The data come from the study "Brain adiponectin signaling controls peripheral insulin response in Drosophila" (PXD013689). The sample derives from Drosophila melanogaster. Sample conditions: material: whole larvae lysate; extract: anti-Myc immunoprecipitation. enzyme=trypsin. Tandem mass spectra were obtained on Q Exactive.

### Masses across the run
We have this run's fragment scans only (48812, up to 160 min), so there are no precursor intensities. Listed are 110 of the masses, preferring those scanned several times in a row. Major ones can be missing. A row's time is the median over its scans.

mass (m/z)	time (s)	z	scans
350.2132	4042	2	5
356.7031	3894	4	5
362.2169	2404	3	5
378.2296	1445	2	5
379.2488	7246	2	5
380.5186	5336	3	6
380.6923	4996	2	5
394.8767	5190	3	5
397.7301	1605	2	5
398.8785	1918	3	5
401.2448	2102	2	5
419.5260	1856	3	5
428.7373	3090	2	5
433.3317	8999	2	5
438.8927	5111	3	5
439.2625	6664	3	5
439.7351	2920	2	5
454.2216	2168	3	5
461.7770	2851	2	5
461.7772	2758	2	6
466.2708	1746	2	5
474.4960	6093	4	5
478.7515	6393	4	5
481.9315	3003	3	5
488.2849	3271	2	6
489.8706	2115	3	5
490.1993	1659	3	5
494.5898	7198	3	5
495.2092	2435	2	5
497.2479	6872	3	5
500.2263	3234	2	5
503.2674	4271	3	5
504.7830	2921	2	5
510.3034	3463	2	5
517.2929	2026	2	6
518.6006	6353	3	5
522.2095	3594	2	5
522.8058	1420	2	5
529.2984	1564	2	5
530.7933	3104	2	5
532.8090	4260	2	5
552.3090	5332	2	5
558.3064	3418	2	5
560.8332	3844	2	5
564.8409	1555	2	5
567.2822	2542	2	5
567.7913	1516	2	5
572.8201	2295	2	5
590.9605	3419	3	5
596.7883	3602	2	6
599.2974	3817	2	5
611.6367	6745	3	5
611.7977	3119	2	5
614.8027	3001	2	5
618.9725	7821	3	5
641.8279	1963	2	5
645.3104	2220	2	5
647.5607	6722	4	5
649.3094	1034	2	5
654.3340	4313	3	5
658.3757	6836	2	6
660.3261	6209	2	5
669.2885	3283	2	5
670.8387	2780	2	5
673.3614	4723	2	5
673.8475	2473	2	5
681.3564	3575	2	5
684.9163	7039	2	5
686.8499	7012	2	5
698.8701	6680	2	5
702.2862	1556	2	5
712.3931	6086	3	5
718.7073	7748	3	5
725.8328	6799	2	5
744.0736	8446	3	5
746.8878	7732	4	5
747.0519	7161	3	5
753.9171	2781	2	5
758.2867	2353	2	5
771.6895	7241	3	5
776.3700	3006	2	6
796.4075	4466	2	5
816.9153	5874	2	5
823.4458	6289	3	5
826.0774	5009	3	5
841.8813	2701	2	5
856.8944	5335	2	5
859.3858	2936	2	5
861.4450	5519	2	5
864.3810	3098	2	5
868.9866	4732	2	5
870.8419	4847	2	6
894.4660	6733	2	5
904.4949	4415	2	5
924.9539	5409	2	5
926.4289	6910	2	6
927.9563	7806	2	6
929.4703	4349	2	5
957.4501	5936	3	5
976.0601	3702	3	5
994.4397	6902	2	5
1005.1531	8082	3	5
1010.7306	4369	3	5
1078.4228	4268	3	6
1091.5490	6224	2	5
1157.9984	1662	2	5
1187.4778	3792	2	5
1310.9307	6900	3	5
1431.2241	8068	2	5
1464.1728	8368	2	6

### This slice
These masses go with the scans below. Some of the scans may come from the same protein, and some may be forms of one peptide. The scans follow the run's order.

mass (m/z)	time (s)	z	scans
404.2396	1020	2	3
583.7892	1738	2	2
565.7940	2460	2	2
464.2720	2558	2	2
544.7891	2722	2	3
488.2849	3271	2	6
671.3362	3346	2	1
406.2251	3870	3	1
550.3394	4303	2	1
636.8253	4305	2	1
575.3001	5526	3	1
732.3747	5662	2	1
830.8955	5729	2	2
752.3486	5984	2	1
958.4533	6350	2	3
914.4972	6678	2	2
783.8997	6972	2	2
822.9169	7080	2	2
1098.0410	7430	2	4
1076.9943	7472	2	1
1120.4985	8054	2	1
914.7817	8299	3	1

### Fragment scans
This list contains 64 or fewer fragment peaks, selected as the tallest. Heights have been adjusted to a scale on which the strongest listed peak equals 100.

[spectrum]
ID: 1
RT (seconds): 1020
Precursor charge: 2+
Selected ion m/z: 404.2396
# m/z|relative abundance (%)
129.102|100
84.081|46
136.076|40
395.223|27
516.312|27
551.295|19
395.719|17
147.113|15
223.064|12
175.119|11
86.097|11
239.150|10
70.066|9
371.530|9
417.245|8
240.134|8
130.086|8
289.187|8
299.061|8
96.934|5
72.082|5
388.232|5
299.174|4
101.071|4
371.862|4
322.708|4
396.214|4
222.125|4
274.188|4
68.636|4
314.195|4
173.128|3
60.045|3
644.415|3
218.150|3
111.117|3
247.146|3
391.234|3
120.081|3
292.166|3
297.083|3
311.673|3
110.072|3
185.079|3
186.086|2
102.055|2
Peak annotations:
m/z 147.113: y1
m/z 218.150: y2
m/z 289.187: y3
m/z 417.245: y4
m/z 516.312: y5
m/z 644.415: y6
m/z 322.708: y6²⁺
m/z 292.166: b2
m/z 391.234: b3
m/z 129.102: y1-H2O
m/z 130.086: y1-NH3
m/z 314.195: y6-NH3²⁺
m/z 299.174: internal VQA
m/z 72.082: imm. V
m/z 84.081: imm. K-NH3
m/z 101.071: imm. Q
m/z 136.076: imm. Y
Possible identities:
* YKVQAAK (prob. 99%)
Protein: Acetyl-CoA carboxylase, isoform A (Acc, A1Z784)

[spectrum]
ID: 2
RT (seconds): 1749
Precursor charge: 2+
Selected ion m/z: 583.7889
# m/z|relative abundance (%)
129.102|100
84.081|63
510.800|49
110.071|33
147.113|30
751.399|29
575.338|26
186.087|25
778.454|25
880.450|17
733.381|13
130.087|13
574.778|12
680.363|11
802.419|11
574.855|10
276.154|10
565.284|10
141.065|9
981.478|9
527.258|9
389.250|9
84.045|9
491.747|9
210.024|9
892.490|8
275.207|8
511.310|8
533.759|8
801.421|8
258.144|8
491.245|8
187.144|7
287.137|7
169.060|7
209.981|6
Peak annotations:
m/z 147.113: y1
m/z 276.154: y2
m/z 680.363: y5
m/z 751.399: y6
m/z 880.450: y7
m/z 981.478: y8
m/z 491.245: y8²⁺
m/z 186.087: b2
m/z 287.137: b3
m/z 129.102: y1-H2O
m/z 130.087: y1-NH3
m/z 258.144: y2-H2O
m/z 733.381: y6-H2O
m/z 169.060: b2-NH3
m/z 574.778: p-H2O²⁺
m/z 84.045: imm. E-H2O
m/z 84.081: imm. K-NH3
m/z 491.747: y8²⁺ M+1
Possible identities:
* ANTEAFKEEK (prob. 99%)
Protein: Protein LTV1 homolog (LTV1, Q7KN79)

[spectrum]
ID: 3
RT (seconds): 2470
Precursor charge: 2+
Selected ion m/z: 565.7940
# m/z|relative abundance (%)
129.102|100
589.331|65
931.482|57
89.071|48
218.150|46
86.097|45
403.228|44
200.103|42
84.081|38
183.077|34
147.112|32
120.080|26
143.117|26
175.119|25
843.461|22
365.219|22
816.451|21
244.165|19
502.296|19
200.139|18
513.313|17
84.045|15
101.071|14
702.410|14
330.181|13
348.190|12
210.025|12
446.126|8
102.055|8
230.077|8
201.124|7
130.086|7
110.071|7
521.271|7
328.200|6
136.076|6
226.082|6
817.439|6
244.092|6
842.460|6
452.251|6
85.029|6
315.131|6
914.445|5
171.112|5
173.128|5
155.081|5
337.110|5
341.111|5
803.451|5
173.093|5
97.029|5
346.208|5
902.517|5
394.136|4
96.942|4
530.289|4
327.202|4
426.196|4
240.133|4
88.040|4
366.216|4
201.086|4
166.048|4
Peak annotations:
m/z 147.112: y1
m/z 218.150: y2
m/z 346.208: y3
m/z 403.228: y4
m/z 502.296: y5
m/z 589.331: y6
m/z 702.410: y7
m/z 816.451: y8
m/z 931.482: y9
m/z 200.103: b2
m/z 315.131: b3
m/z 129.102: y1-H2O
m/z 130.086: y1-NH3
m/z 200.139: y2-H2O
m/z 201.124: y2-NH3
m/z 328.200: y3-H2O
m/z 914.445: y9-NH3
m/z 521.271: y10-H2O²⁺
m/z 183.077: b2-NH3
m/z 230.077: internal DN
m/z 244.092: internal QD
m/z 84.045: imm. Q-NH3
m/z 84.081: imm. K-NH3
m/z 86.097: imm. L/I
m/z 88.040: imm. D
m/z 101.071: imm. Q
Possible identities:
* AQDNLSVGQAK (prob. 99%)
Protein: Acetyl-CoA carboxylase, isoform A (Acc, A1Z784)

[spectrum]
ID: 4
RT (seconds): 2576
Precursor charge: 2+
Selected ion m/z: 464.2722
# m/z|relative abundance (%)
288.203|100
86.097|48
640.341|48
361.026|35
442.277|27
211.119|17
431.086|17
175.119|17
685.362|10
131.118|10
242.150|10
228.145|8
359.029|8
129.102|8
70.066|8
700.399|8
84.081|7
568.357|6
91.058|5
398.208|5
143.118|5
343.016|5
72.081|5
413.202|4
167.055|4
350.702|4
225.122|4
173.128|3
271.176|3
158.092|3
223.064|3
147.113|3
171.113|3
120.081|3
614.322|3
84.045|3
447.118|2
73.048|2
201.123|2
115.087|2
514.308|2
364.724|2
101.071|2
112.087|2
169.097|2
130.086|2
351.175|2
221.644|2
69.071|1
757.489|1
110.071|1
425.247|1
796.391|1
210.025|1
Peak annotations:
m/z 175.119: y1
m/z 288.203: y2
m/z 700.399: y6
m/z 350.702: y6²⁺
m/z 228.145: b2
m/z 640.341: b6
m/z 158.092: y1-NH3
m/z 271.176: y2-NH3
m/z 211.119: b2-NH3
m/z 173.128: internal TV-CO
m/z 201.123: internal TV
m/z 413.202: internal PTVD
m/z 70.066: imm. P
m/z 72.081: imm. V
m/z 86.097: imm. L/I
m/z 112.087: imm. R-NH3
Possible identities:
* ARPTVDIR (prob. 70%)
Protein: Acetyl-CoA carboxylase, isoform A (Acc, A1Z784), if the peptide is right

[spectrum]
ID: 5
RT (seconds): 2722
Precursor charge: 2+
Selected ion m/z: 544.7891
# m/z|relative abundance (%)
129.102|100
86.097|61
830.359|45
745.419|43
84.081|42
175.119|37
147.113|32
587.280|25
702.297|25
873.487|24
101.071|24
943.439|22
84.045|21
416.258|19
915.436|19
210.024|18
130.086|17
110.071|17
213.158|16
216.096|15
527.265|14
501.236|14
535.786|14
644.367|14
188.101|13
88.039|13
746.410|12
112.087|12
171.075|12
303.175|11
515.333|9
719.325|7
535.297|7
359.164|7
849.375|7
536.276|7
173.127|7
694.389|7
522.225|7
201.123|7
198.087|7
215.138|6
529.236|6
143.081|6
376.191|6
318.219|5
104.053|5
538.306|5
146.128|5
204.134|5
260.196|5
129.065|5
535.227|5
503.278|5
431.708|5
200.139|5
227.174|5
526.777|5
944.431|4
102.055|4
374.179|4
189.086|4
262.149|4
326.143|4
Peak annotations:
m/z 175.119: y1
m/z 303.175: y2
m/z 416.258: y3
m/z 515.333: y4
m/z 644.367: y5
m/z 745.419: y6
m/z 873.487: y7
m/z 216.096: b2
m/z 198.087: b2-H2O
m/z 326.143: b3-H2O
m/z 188.101: a2
m/z 535.786: p-H2O²⁺
m/z 536.276: p-NH3²⁺
m/z 84.045: imm. E-H2O
m/z 86.097: imm. L/I
m/z 101.071: imm. Q
m/z 102.055: imm. E
m/z 112.087: imm. R-NH3
Possible identities:
* NTQTEVLQR (prob. 99%)
Protein: Uncharacterized protein, isoform A (Dmel\CG15773, Q9W487)

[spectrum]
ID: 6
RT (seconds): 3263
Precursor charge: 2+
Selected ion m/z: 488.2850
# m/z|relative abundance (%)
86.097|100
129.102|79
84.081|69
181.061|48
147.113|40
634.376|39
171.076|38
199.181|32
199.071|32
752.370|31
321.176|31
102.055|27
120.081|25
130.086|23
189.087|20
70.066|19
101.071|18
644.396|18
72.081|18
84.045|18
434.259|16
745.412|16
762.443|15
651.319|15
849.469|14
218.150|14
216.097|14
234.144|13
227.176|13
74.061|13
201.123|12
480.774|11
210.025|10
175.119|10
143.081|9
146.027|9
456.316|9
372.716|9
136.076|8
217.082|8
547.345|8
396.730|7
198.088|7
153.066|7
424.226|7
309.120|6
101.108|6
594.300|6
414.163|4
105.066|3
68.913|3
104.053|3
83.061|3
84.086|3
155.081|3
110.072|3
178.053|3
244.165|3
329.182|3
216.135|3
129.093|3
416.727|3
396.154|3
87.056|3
Peak annotations: no assignments
Possible identities: unknown

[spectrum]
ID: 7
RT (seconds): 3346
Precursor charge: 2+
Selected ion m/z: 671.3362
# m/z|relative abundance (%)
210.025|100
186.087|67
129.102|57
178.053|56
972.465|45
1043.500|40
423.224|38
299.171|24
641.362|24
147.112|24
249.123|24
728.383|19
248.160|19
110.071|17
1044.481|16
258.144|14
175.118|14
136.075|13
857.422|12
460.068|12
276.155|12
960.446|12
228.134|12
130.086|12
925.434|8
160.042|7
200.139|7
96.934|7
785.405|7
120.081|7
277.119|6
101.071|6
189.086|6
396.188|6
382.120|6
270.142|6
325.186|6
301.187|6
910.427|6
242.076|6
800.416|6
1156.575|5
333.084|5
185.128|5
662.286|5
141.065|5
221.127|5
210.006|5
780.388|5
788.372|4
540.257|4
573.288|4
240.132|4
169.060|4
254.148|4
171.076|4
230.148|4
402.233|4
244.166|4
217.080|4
Peak annotations:
m/z 147.112: y1
m/z 244.166: y2
m/z 301.187: y3
m/z 402.233: y4
m/z 641.362: y7
m/z 728.383: y8
m/z 857.422: y9
m/z 972.465: y10
m/z 1043.500: y11
m/z 1156.575: y12
m/z 186.087: b2
m/z 299.171: b3
m/z 129.102: y1-H2O
m/z 130.086: y1-NH3
m/z 169.060: b2-NH3
m/z 240.132: internal PAA
Possible identities:
* ANLADESPAATGPK (prob. 99%)
Protein: Protein LTV1 homolog (LTV1, Q7KN79)

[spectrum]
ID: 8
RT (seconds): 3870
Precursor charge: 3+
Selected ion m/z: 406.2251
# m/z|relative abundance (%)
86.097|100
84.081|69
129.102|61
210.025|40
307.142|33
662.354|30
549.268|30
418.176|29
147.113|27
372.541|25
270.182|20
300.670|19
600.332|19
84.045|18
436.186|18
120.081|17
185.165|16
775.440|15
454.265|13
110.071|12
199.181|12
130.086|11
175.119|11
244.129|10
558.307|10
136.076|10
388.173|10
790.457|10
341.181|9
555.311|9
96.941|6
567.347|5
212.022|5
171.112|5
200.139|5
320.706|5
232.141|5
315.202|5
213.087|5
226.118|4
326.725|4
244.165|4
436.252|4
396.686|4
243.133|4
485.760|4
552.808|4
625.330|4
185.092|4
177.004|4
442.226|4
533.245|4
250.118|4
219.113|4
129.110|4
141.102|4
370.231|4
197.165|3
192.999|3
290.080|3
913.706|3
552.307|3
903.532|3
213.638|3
Peak annotations:
m/z 147.113: y1
m/z 307.142: y2
m/z 436.186: y3
m/z 549.268: y4
m/z 662.354: y5
m/z 775.440: y6
m/z 903.532: y7
m/z 558.307: y9²⁺
m/z 372.541: y9³⁺
m/z 442.226: b4
m/z 555.311: b5
m/z 129.102: y1-H2O
m/z 130.086: y1-NH3
m/z 418.176: y3-H2O
m/z 171.112: a2
m/z 341.181: internal PDK
m/z 454.265: internal PDKI
m/z 567.347: internal PDKIL
m/z 84.045: imm. E-H2O
m/z 84.081: imm. K-NH3
m/z 86.097: imm. L/I
Possible identities:
* TPDKILIEC[Carbamidomethyl]K (prob. 99%)
Protein: Acetyl-CoA carboxylase, isoform A (Acc, A1Z784)

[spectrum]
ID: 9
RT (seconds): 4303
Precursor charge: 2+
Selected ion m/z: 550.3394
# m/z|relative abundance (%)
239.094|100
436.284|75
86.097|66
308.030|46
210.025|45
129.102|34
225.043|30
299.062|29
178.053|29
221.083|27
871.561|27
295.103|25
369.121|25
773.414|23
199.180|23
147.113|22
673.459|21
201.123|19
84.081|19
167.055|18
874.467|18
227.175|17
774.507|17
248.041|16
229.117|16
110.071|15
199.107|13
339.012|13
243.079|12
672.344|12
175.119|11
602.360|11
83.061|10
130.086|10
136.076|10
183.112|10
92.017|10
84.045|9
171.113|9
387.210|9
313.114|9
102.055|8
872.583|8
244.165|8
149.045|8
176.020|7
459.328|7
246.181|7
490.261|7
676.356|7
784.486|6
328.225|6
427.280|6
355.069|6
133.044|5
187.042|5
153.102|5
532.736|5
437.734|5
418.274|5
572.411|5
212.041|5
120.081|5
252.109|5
Peak annotations:
m/z 147.113: y1
m/z 459.328: y4
m/z 572.411: y5
m/z 673.459: y6
m/z 774.507: y7
m/z 871.561: y8
m/z 436.284: y8²⁺
m/z 229.117: b2
m/z 129.102: y1-H2O
m/z 130.086: y1-NH3
m/z 328.225: y6-H2O²⁺
m/z 427.280: y8-H2O²⁺
m/z 201.123: a2
m/z 84.081: imm. K-NH3
m/z 86.097: imm. L/I
Possible identities:
* LDPTTIALKK (prob. 99%)
Protein: Acetyl-CoA carboxylase, isoform A (Acc, A1Z784)

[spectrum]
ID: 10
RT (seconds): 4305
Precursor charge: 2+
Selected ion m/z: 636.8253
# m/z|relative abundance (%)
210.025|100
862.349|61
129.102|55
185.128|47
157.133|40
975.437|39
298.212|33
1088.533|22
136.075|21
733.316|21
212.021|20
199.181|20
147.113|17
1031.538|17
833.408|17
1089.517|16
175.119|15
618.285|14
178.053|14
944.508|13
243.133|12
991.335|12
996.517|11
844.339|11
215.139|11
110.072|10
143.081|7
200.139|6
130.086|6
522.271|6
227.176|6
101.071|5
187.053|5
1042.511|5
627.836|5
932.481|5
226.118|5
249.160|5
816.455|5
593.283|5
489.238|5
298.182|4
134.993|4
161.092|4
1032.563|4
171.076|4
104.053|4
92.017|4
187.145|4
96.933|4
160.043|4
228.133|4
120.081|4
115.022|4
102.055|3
Peak annotations:
m/z 175.119: y1
m/z 489.238: y4
m/z 618.285: y5
m/z 733.316: y6
m/z 862.349: y7
m/z 975.437: y8
m/z 1088.533: y9
m/z 185.128: b2
m/z 298.212: b3
m/z 844.339: y7-H2O
m/z 157.133: a2
m/z 101.071: imm. Q
m/z 102.055: imm. E
Possible identities:
* AILIEDEGEQR (prob. 99%)
Protein: Acetyl-CoA carboxylase, isoform A (Acc, A1Z784)

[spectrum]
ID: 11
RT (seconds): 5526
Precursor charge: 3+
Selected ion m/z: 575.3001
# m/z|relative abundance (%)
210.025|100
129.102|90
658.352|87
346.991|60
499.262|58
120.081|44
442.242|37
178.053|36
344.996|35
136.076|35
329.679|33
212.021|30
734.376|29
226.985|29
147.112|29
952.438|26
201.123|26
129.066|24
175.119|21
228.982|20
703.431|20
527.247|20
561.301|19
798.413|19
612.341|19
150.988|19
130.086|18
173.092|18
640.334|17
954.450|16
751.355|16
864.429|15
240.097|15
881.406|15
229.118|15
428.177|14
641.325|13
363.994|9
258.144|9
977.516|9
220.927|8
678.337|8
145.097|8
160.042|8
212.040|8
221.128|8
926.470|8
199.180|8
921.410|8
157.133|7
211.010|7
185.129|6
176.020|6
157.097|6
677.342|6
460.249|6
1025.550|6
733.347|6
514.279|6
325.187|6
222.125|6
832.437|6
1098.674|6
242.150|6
Peak annotations:
m/z 147.112: y1
m/z 460.249: y4
m/z 561.301: y5
m/z 658.352: y6
m/z 329.679: y6²⁺
m/z 881.406: b7
m/z 952.438: b8
m/z 129.102: y1-H2O
m/z 130.086: y1-NH3
m/z 258.144: y2-NH3
m/z 442.242: y4-H2O
m/z 640.334: y6-H2O
m/z 641.325: y6-NH3
m/z 136.076: imm. Y
Possible identities:
* MKTYDLEALPTANQK selected as M+1 (prob. 90%)
Protein: Acetyl-CoA carboxylase, isoform A (Acc, A1Z784)

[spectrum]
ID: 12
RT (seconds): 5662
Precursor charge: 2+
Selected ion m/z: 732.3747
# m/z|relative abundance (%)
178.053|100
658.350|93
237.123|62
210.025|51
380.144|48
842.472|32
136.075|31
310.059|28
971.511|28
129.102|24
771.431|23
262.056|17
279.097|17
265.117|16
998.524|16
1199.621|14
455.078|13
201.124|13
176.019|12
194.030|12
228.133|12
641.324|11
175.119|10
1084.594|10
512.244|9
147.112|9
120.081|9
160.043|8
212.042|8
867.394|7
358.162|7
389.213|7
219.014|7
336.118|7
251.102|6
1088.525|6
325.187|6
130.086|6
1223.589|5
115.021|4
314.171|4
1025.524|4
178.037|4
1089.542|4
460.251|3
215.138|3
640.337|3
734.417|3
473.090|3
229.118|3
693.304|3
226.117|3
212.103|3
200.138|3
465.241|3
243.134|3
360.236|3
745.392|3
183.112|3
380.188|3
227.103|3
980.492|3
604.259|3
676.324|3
Peak annotations:
m/z 147.112: y1
m/z 389.213: y3
m/z 460.251: y4
m/z 658.350: y6
m/z 771.431: y7
m/z 842.472: y8
m/z 971.511: y9
m/z 1084.594: y10
m/z 1199.621: y11
m/z 265.117: b2
m/z 380.144: b3
m/z 693.304: b6
m/z 129.102: y1-H2O
m/z 130.086: y1-NH3
m/z 640.337: y6-H2O
m/z 641.324: y6-NH3
m/z 604.259: b5-H2O
m/z 237.123: a2
m/z 201.124: internal DL-CO
m/z 215.138: internal LE-CO
m/z 229.118: internal DL
m/z 243.134: internal LE
m/z 251.102: internal YD-CO
m/z 279.097: internal YD
m/z 314.171: internal LEA
m/z 358.162: internal DLE
m/z 512.244: internal PTANQ
m/z 136.075: imm. Y
Possible identities:
* TYDLEALPTANQK (prob. 99%)
Protein: Acetyl-CoA carboxylase, isoform A (Acc, A1Z784)

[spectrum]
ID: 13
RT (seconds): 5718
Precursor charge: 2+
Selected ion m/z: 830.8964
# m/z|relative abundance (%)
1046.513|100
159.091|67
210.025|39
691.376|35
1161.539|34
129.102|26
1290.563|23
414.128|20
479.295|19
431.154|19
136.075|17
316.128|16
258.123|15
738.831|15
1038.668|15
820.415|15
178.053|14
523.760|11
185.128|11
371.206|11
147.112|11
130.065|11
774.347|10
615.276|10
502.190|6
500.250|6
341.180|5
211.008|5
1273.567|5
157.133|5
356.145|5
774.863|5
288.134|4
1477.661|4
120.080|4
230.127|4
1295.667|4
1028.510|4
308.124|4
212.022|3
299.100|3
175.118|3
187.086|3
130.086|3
Peak annotations:
m/z 147.112: y1
m/z 479.295: y4
m/z 691.376: y6
m/z 820.415: y7
m/z 1046.513: y9
m/z 523.760: y9²⁺
m/z 1161.539: y10
m/z 1290.563: y11
m/z 738.831: y12²⁺
m/z 774.347: y13²⁺
m/z 185.128: b2
m/z 371.206: b3
m/z 500.250: b4
m/z 615.276: b5
m/z 129.102: y1-H2O
m/z 130.086: y1-NH3
m/z 1028.510: y9-H2O
m/z 1273.567: y11-NH3
m/z 157.133: a2
m/z 230.127: internal AW-CO
m/z 258.123: internal AW
m/z 288.134: internal WE-CO
m/z 316.128: internal WE
m/z 341.180: internal PDK
m/z 356.145: internal PEE
m/z 431.154: internal WED
m/z 502.190: internal AWED
m/z 120.080: imm. F
m/z 159.091: imm. W
Possible identities:
* IAWEDPEEPDKGFK (prob. 99%)
Protein: Acetyl-CoA carboxylase, isoform A (Acc, A1Z784)

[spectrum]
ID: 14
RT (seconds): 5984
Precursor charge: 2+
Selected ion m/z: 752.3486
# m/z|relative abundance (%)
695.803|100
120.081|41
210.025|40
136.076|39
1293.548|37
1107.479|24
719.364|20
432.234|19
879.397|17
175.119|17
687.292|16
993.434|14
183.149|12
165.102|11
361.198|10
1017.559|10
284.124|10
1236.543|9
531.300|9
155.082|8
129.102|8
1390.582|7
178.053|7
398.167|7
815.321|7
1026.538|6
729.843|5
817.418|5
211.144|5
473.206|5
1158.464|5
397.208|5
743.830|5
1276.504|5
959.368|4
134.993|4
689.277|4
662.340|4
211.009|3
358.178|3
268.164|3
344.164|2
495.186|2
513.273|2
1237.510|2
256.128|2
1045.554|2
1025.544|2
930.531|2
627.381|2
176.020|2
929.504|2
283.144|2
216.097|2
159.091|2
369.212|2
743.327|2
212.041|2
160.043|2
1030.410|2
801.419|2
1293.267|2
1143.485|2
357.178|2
Peak annotations:
m/z 175.119: y1
m/z 361.198: y2
m/z 432.234: y3
m/z 531.300: y4
m/z 662.340: y5
m/z 719.364: y6
m/z 879.397: y7
m/z 993.434: y8
m/z 1107.479: y9
m/z 1236.543: y10
m/z 1293.548: y11
m/z 1390.582: y12
m/z 695.803: y12²⁺
m/z 211.144: b2
m/z 268.164: b3
m/z 397.208: b4
m/z 1143.485: b11
m/z 1276.504: y11-NH3
m/z 687.292: y12-NH3²⁺
m/z 183.149: a2
m/z 369.212: a4
m/z 743.327: p-H2O²⁺
m/z 743.830: p-NH3²⁺
m/z 155.082: internal PG
m/z 284.124: internal PGE
m/z 398.167: internal PGEN
m/z 159.091: imm. W
Possible identities:
* LPGENNC[Carbamidomethyl]GMVAWR (prob. 99%)
Protein: Acetyl-CoA carboxylase, isoform A (Acc, A1Z784)

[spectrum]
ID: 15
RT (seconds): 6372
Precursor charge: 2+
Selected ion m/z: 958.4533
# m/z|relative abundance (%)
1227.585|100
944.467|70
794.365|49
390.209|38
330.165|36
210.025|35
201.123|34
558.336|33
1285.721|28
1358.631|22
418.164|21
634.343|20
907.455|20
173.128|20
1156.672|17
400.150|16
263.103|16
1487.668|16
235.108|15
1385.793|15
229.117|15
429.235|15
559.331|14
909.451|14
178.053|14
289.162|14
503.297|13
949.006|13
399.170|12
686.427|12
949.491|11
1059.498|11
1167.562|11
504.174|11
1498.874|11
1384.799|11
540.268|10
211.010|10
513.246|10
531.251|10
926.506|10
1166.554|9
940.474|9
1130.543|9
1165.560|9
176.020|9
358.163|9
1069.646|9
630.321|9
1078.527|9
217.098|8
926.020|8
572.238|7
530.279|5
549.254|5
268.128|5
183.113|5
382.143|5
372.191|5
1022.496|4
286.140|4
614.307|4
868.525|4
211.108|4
Peak annotations:
m/z 549.254: y5
m/z 944.467: y9
m/z 1059.498: y10
m/z 1130.543: y11
m/z 1227.585: y12
m/z 1358.631: y13
m/z 1487.668: y14
m/z 201.123: b2
m/z 330.165: b3
m/z 429.235: b4
m/z 183.113: b2-H2O
m/z 540.268: b5-H2O
m/z 173.128: a2
m/z 358.163: internal EVE
Possible identities:
* TVEVEMPADPANLDSEAK (prob. 99%)
Protein: Acetyl-CoA carboxylase, isoform A (Acc, A1Z784)

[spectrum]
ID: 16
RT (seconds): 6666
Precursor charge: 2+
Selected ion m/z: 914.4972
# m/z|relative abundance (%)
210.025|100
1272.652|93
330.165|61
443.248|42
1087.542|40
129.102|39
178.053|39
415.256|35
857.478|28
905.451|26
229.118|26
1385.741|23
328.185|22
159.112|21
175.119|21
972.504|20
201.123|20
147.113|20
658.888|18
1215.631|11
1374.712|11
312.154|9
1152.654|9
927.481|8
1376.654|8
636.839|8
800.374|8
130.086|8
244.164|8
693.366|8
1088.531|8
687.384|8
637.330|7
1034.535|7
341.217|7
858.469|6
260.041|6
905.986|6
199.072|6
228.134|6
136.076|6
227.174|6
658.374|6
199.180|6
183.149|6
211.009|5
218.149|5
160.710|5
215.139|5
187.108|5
Peak annotations:
m/z 175.119: y1
m/z 687.384: y6
m/z 857.478: y8
m/z 972.504: y9
m/z 1087.542: y10
m/z 1215.631: y11
m/z 1272.652: y12
m/z 636.839: y12²⁺
m/z 1385.741: y13
m/z 693.366: y13²⁺
m/z 215.139: b2
m/z 330.165: b3
m/z 443.248: b4
m/z 312.154: b3-H2O
m/z 415.256: a4
m/z 905.986: p-NH3²⁺
m/z 199.180: internal II-CO
m/z 201.123: internal DI-CO
m/z 227.174: internal II
m/z 228.134: internal NL
m/z 229.118: internal DI
Possible identities:
* ITDIIGKDDGLGVENLR (prob. 99%)
Protein: Acetyl-CoA carboxylase, isoform A (Acc, A1Z784)

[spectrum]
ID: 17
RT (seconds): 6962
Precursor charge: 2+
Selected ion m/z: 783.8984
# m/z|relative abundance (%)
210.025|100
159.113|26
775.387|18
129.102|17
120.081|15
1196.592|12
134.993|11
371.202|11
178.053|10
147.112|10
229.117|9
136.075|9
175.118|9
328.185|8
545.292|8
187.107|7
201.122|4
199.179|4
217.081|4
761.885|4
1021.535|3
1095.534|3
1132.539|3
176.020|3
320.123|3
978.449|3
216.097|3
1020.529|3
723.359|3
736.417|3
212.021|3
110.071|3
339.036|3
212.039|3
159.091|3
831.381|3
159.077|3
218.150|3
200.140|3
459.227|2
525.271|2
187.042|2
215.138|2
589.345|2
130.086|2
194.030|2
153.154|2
Peak annotations:
m/z 175.118: y1
m/z 589.345: y5
m/z 736.417: y6
m/z 1095.534: y9
m/z 1196.592: y10
m/z 371.202: b3
m/z 831.381: b7
m/z 978.449: b8
m/z 775.387: p-NH3²⁺
m/z 120.081: imm. F
Possible identities:
* RVDTTEEFPGLFR (prob. 99%)
Protein: Acetyl-CoA carboxylase, isoform A (Acc, A1Z784)

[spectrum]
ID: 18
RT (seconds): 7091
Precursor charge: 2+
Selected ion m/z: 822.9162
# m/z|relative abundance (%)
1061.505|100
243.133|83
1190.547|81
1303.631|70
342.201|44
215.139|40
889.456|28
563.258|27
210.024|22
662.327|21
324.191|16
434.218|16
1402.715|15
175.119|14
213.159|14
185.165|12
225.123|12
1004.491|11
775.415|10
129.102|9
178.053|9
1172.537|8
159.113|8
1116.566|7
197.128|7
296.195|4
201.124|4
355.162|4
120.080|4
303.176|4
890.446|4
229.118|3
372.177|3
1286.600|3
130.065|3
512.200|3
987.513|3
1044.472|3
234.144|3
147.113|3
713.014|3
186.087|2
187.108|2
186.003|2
Peak annotations:
m/z 175.119: y1
m/z 303.176: y2
m/z 434.218: y3
m/z 563.258: y4
m/z 662.327: y5
m/z 775.415: y6
m/z 889.456: y7
m/z 1004.491: y8
m/z 1061.505: y9
m/z 1190.547: y10
m/z 1303.631: y11
m/z 1402.715: y12
m/z 243.133: b2
m/z 342.201: b3
m/z 1044.472: y9-NH3
m/z 1172.537: y10-H2O
m/z 1286.600: y11-NH3
m/z 225.123: b2-H2O
m/z 324.191: b3-H2O
m/z 215.139: a2
m/z 185.165: internal LV-CO
m/z 201.124: internal VE-CO
m/z 213.159: internal LV
m/z 229.118: internal VE
Possible identities:
* ELVLEGDNLVEMQR (prob. 99%)
Protein: Acetyl-CoA carboxylase, isoform A (Acc, A1Z784)

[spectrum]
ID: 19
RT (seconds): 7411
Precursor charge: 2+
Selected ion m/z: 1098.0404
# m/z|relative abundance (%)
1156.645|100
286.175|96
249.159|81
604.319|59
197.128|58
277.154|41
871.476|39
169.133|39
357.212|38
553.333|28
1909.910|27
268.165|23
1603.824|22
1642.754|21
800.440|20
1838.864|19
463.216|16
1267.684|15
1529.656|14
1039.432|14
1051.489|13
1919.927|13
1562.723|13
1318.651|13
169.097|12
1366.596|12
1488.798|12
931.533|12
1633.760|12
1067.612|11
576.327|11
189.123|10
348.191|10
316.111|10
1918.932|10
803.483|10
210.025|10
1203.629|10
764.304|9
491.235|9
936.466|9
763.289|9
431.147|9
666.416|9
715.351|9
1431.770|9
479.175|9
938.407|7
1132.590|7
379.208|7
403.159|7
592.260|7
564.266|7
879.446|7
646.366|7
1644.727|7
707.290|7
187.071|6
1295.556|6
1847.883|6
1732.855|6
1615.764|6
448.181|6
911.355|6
Peak annotations: no assignments
Possible identities: no reliable match

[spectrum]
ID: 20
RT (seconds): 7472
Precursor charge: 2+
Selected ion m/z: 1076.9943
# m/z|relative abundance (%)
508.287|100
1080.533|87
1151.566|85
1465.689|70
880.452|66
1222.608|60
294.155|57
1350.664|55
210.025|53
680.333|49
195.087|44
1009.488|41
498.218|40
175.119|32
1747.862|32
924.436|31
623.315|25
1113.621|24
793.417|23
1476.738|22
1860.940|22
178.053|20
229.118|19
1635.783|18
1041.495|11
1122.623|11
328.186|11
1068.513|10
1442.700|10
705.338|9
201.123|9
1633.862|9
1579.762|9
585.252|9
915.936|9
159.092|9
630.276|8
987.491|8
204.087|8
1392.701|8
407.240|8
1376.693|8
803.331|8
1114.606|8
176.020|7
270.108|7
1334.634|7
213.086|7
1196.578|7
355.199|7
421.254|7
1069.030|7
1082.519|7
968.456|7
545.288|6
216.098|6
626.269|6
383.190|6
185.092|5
Peak annotations:
m/z 175.119: y1
m/z 421.254: y3
m/z 508.287: y4
m/z 623.315: y5
m/z 680.333: y6
m/z 793.417: y7
m/z 880.452: y8
m/z 1009.488: y9
m/z 1080.533: y10
m/z 1151.566: y11
m/z 1222.608: y12
m/z 1350.664: y13
m/z 1465.689: y14
m/z 1635.783: y16
m/z 924.436: y18²⁺
m/z 803.331: b8
m/z 915.936: y18-NH3²⁺
m/z 185.092: internal SP
m/z 201.123: internal SL
m/z 213.086: internal PD
m/z 229.118: internal LD
m/z 270.108: internal PDG
m/z 383.190: internal PDGL
m/z 498.218: internal PDGLD
Possible identities:
* MSSPDGLDQAAAESLGN[Deamidated]SFVR (prob. 99%)
Protein: Acetyl-CoA carboxylase, isoform A (Acc, A1Z784)

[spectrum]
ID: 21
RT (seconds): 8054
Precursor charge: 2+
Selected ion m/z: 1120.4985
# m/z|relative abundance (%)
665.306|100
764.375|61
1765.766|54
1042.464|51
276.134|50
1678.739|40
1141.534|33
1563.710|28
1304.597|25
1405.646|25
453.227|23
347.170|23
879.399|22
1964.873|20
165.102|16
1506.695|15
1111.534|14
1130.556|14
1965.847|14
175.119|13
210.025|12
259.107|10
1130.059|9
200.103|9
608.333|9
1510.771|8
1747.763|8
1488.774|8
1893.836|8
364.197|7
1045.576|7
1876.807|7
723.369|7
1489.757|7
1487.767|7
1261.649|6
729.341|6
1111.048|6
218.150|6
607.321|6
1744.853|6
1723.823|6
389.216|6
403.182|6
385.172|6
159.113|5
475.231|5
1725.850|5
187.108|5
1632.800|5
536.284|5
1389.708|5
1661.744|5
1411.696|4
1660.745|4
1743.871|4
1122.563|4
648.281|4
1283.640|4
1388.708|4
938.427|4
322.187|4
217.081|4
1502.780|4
Peak annotations:
m/z 175.119: y1
m/z 322.187: y2
m/z 453.227: y3
m/z 665.306: y5
m/z 764.375: y6
m/z 879.399: y7
m/z 1042.464: y8
m/z 1141.534: y9
m/z 1304.597: y10
m/z 1405.646: y11
m/z 1506.695: y12
m/z 1563.710: y13
m/z 1678.739: y14
m/z 1765.766: y15
m/z 1893.836: y16
m/z 1964.873: y17
m/z 276.134: b2
m/z 347.170: b3
m/z 475.231: b4
m/z 648.281: y5-NH3
m/z 1747.763: y15-H2O
m/z 1876.807: y16-NH3
m/z 259.107: b2-NH3
m/z 200.103: internal QA
Possible identities:
* FQAQSN[Deamidated]GTTYVYDVPDMFR (prob. 99%)
Protein: Acetyl-CoA carboxylase, isoform A (Acc, A1Z784)

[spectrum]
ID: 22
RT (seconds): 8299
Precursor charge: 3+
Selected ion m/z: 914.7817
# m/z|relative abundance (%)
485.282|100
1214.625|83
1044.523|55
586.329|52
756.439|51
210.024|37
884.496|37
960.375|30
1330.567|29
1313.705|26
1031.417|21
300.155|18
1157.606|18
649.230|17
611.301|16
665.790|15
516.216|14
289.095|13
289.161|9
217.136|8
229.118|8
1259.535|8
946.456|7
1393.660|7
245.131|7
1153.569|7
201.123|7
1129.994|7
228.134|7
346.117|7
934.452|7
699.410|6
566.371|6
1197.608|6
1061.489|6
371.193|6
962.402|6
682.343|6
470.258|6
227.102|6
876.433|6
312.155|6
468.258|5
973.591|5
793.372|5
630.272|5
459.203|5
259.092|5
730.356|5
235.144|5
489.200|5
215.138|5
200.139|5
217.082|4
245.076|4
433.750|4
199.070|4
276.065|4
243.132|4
Peak annotations:
m/z 289.161: y2
m/z 485.282: y4
m/z 586.329: y5
m/z 699.410: y6
m/z 756.439: y7
m/z 884.496: y8
m/z 1044.523: y9
m/z 1157.606: y10
m/z 1214.625: y11
m/z 1313.705: y12
m/z 245.131: b2
m/z 489.200: b4
m/z 649.230: b5
m/z 960.375: b8
m/z 1031.417: b9
m/z 1259.535: b11
m/z 1330.567: b12
m/z 468.258: y4-NH3
m/z 433.750: y8-H2O²⁺
m/z 1197.608: y11-NH3
m/z 217.136: a2
m/z 201.123: internal LD-CO
m/z 215.138: internal LT
m/z 217.082: internal ED-CO
m/z 229.118: internal LD
m/z 243.132: internal LE
m/z 245.076: internal ED
m/z 276.065: internal DC[Carbamidomethyl]
m/z 289.095: internal C[Carbamidomethyl]Q
m/z 300.155: internal ALD
m/z 312.155: internal PDV
m/z 346.117: internal C[Carbamidomethyl]QG
m/z 371.193: internal ALDA
m/z 459.203: internal GLC[Carbamidomethyl]Q
m/z 611.301: internal PDVALD
Possible identities:
* MLEDC[Carbamidomethyl]PDVALDAVVGLC[Carbamidomethyl]QGLTPVNR (prob. 99%)
Protein: Acetyl-CoA carboxylase, isoform A (Acc, A1Z784)

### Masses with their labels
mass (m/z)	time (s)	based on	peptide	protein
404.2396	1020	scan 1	YKVQAAK	Acc
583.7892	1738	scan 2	ANTEAFKEEK	LTV1
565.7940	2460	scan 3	AQDNLSVGQAK	Acc
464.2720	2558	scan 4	ARPTVDIR (uncertain)	Acc, if the peptide is right
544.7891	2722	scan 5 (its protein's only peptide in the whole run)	NTQTEVLQR	Uncharacterized protein, isoform A (Q9W487) (rests on one peptide)
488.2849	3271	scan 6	no label	-
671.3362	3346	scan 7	ANLADESPAATGPK	LTV1
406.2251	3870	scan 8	TPDKILIEC[Carbamidomethyl]K	Acc
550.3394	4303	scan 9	LDPTTIALKK	Acc
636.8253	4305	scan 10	AILIEDEGEQR	Acc
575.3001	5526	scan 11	MKTYDLEALPTANQK selected as M+1	Acc
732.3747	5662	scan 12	TYDLEALPTANQK	Acc
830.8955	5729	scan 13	IAWEDPEEPDKGFK	Acc
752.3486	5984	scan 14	LPGENNC[Carbamidomethyl]GMVAWR	Acc
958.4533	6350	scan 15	TVEVEMPADPANLDSEAK	Acc
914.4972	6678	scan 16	ITDIIGKDDGLGVENLR	Acc
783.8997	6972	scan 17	RVDTTEEFPGLFR	Acc
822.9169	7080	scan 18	ELVLEGDNLVEMQR	Acc
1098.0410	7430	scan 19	no label	-
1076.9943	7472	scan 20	MSSPDGLDQAAAESLGN[Deamidated]SFVR	Acc
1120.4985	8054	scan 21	FQAQSN[Deamidated]GTTYVYDVPDMFR	Acc
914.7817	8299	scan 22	MLEDC[Carbamidomethyl]PDVALDAVVGLC[Carbamidomethyl]QGLTPVNR	Acc

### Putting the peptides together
- Scans 1, 3, 8, 9, 10, 11, 12, 13, 14, 15, 16, 17, 18, 20, 21 and 22: 16 peptides of Acetyl-CoA carboxylase, isoform A (Acc, A1Z784). These scans cover residues 460-472, 818-824, 1332-1352, 1516-1530, 1719-1737, 1758-1794, 1867-1880, 1900-1910, 1913-1929, 2123-2140, 2271-2280, 2368-2378 and 2436-2460 of its 2482 residues. Scan 4 may belong here too.
- Scans 2 and 7: 2 peptides of Protein LTV1 homolog (LTV1, Q7KN79). These scans cover residues 405-418 and 464-473 of its 493 residues.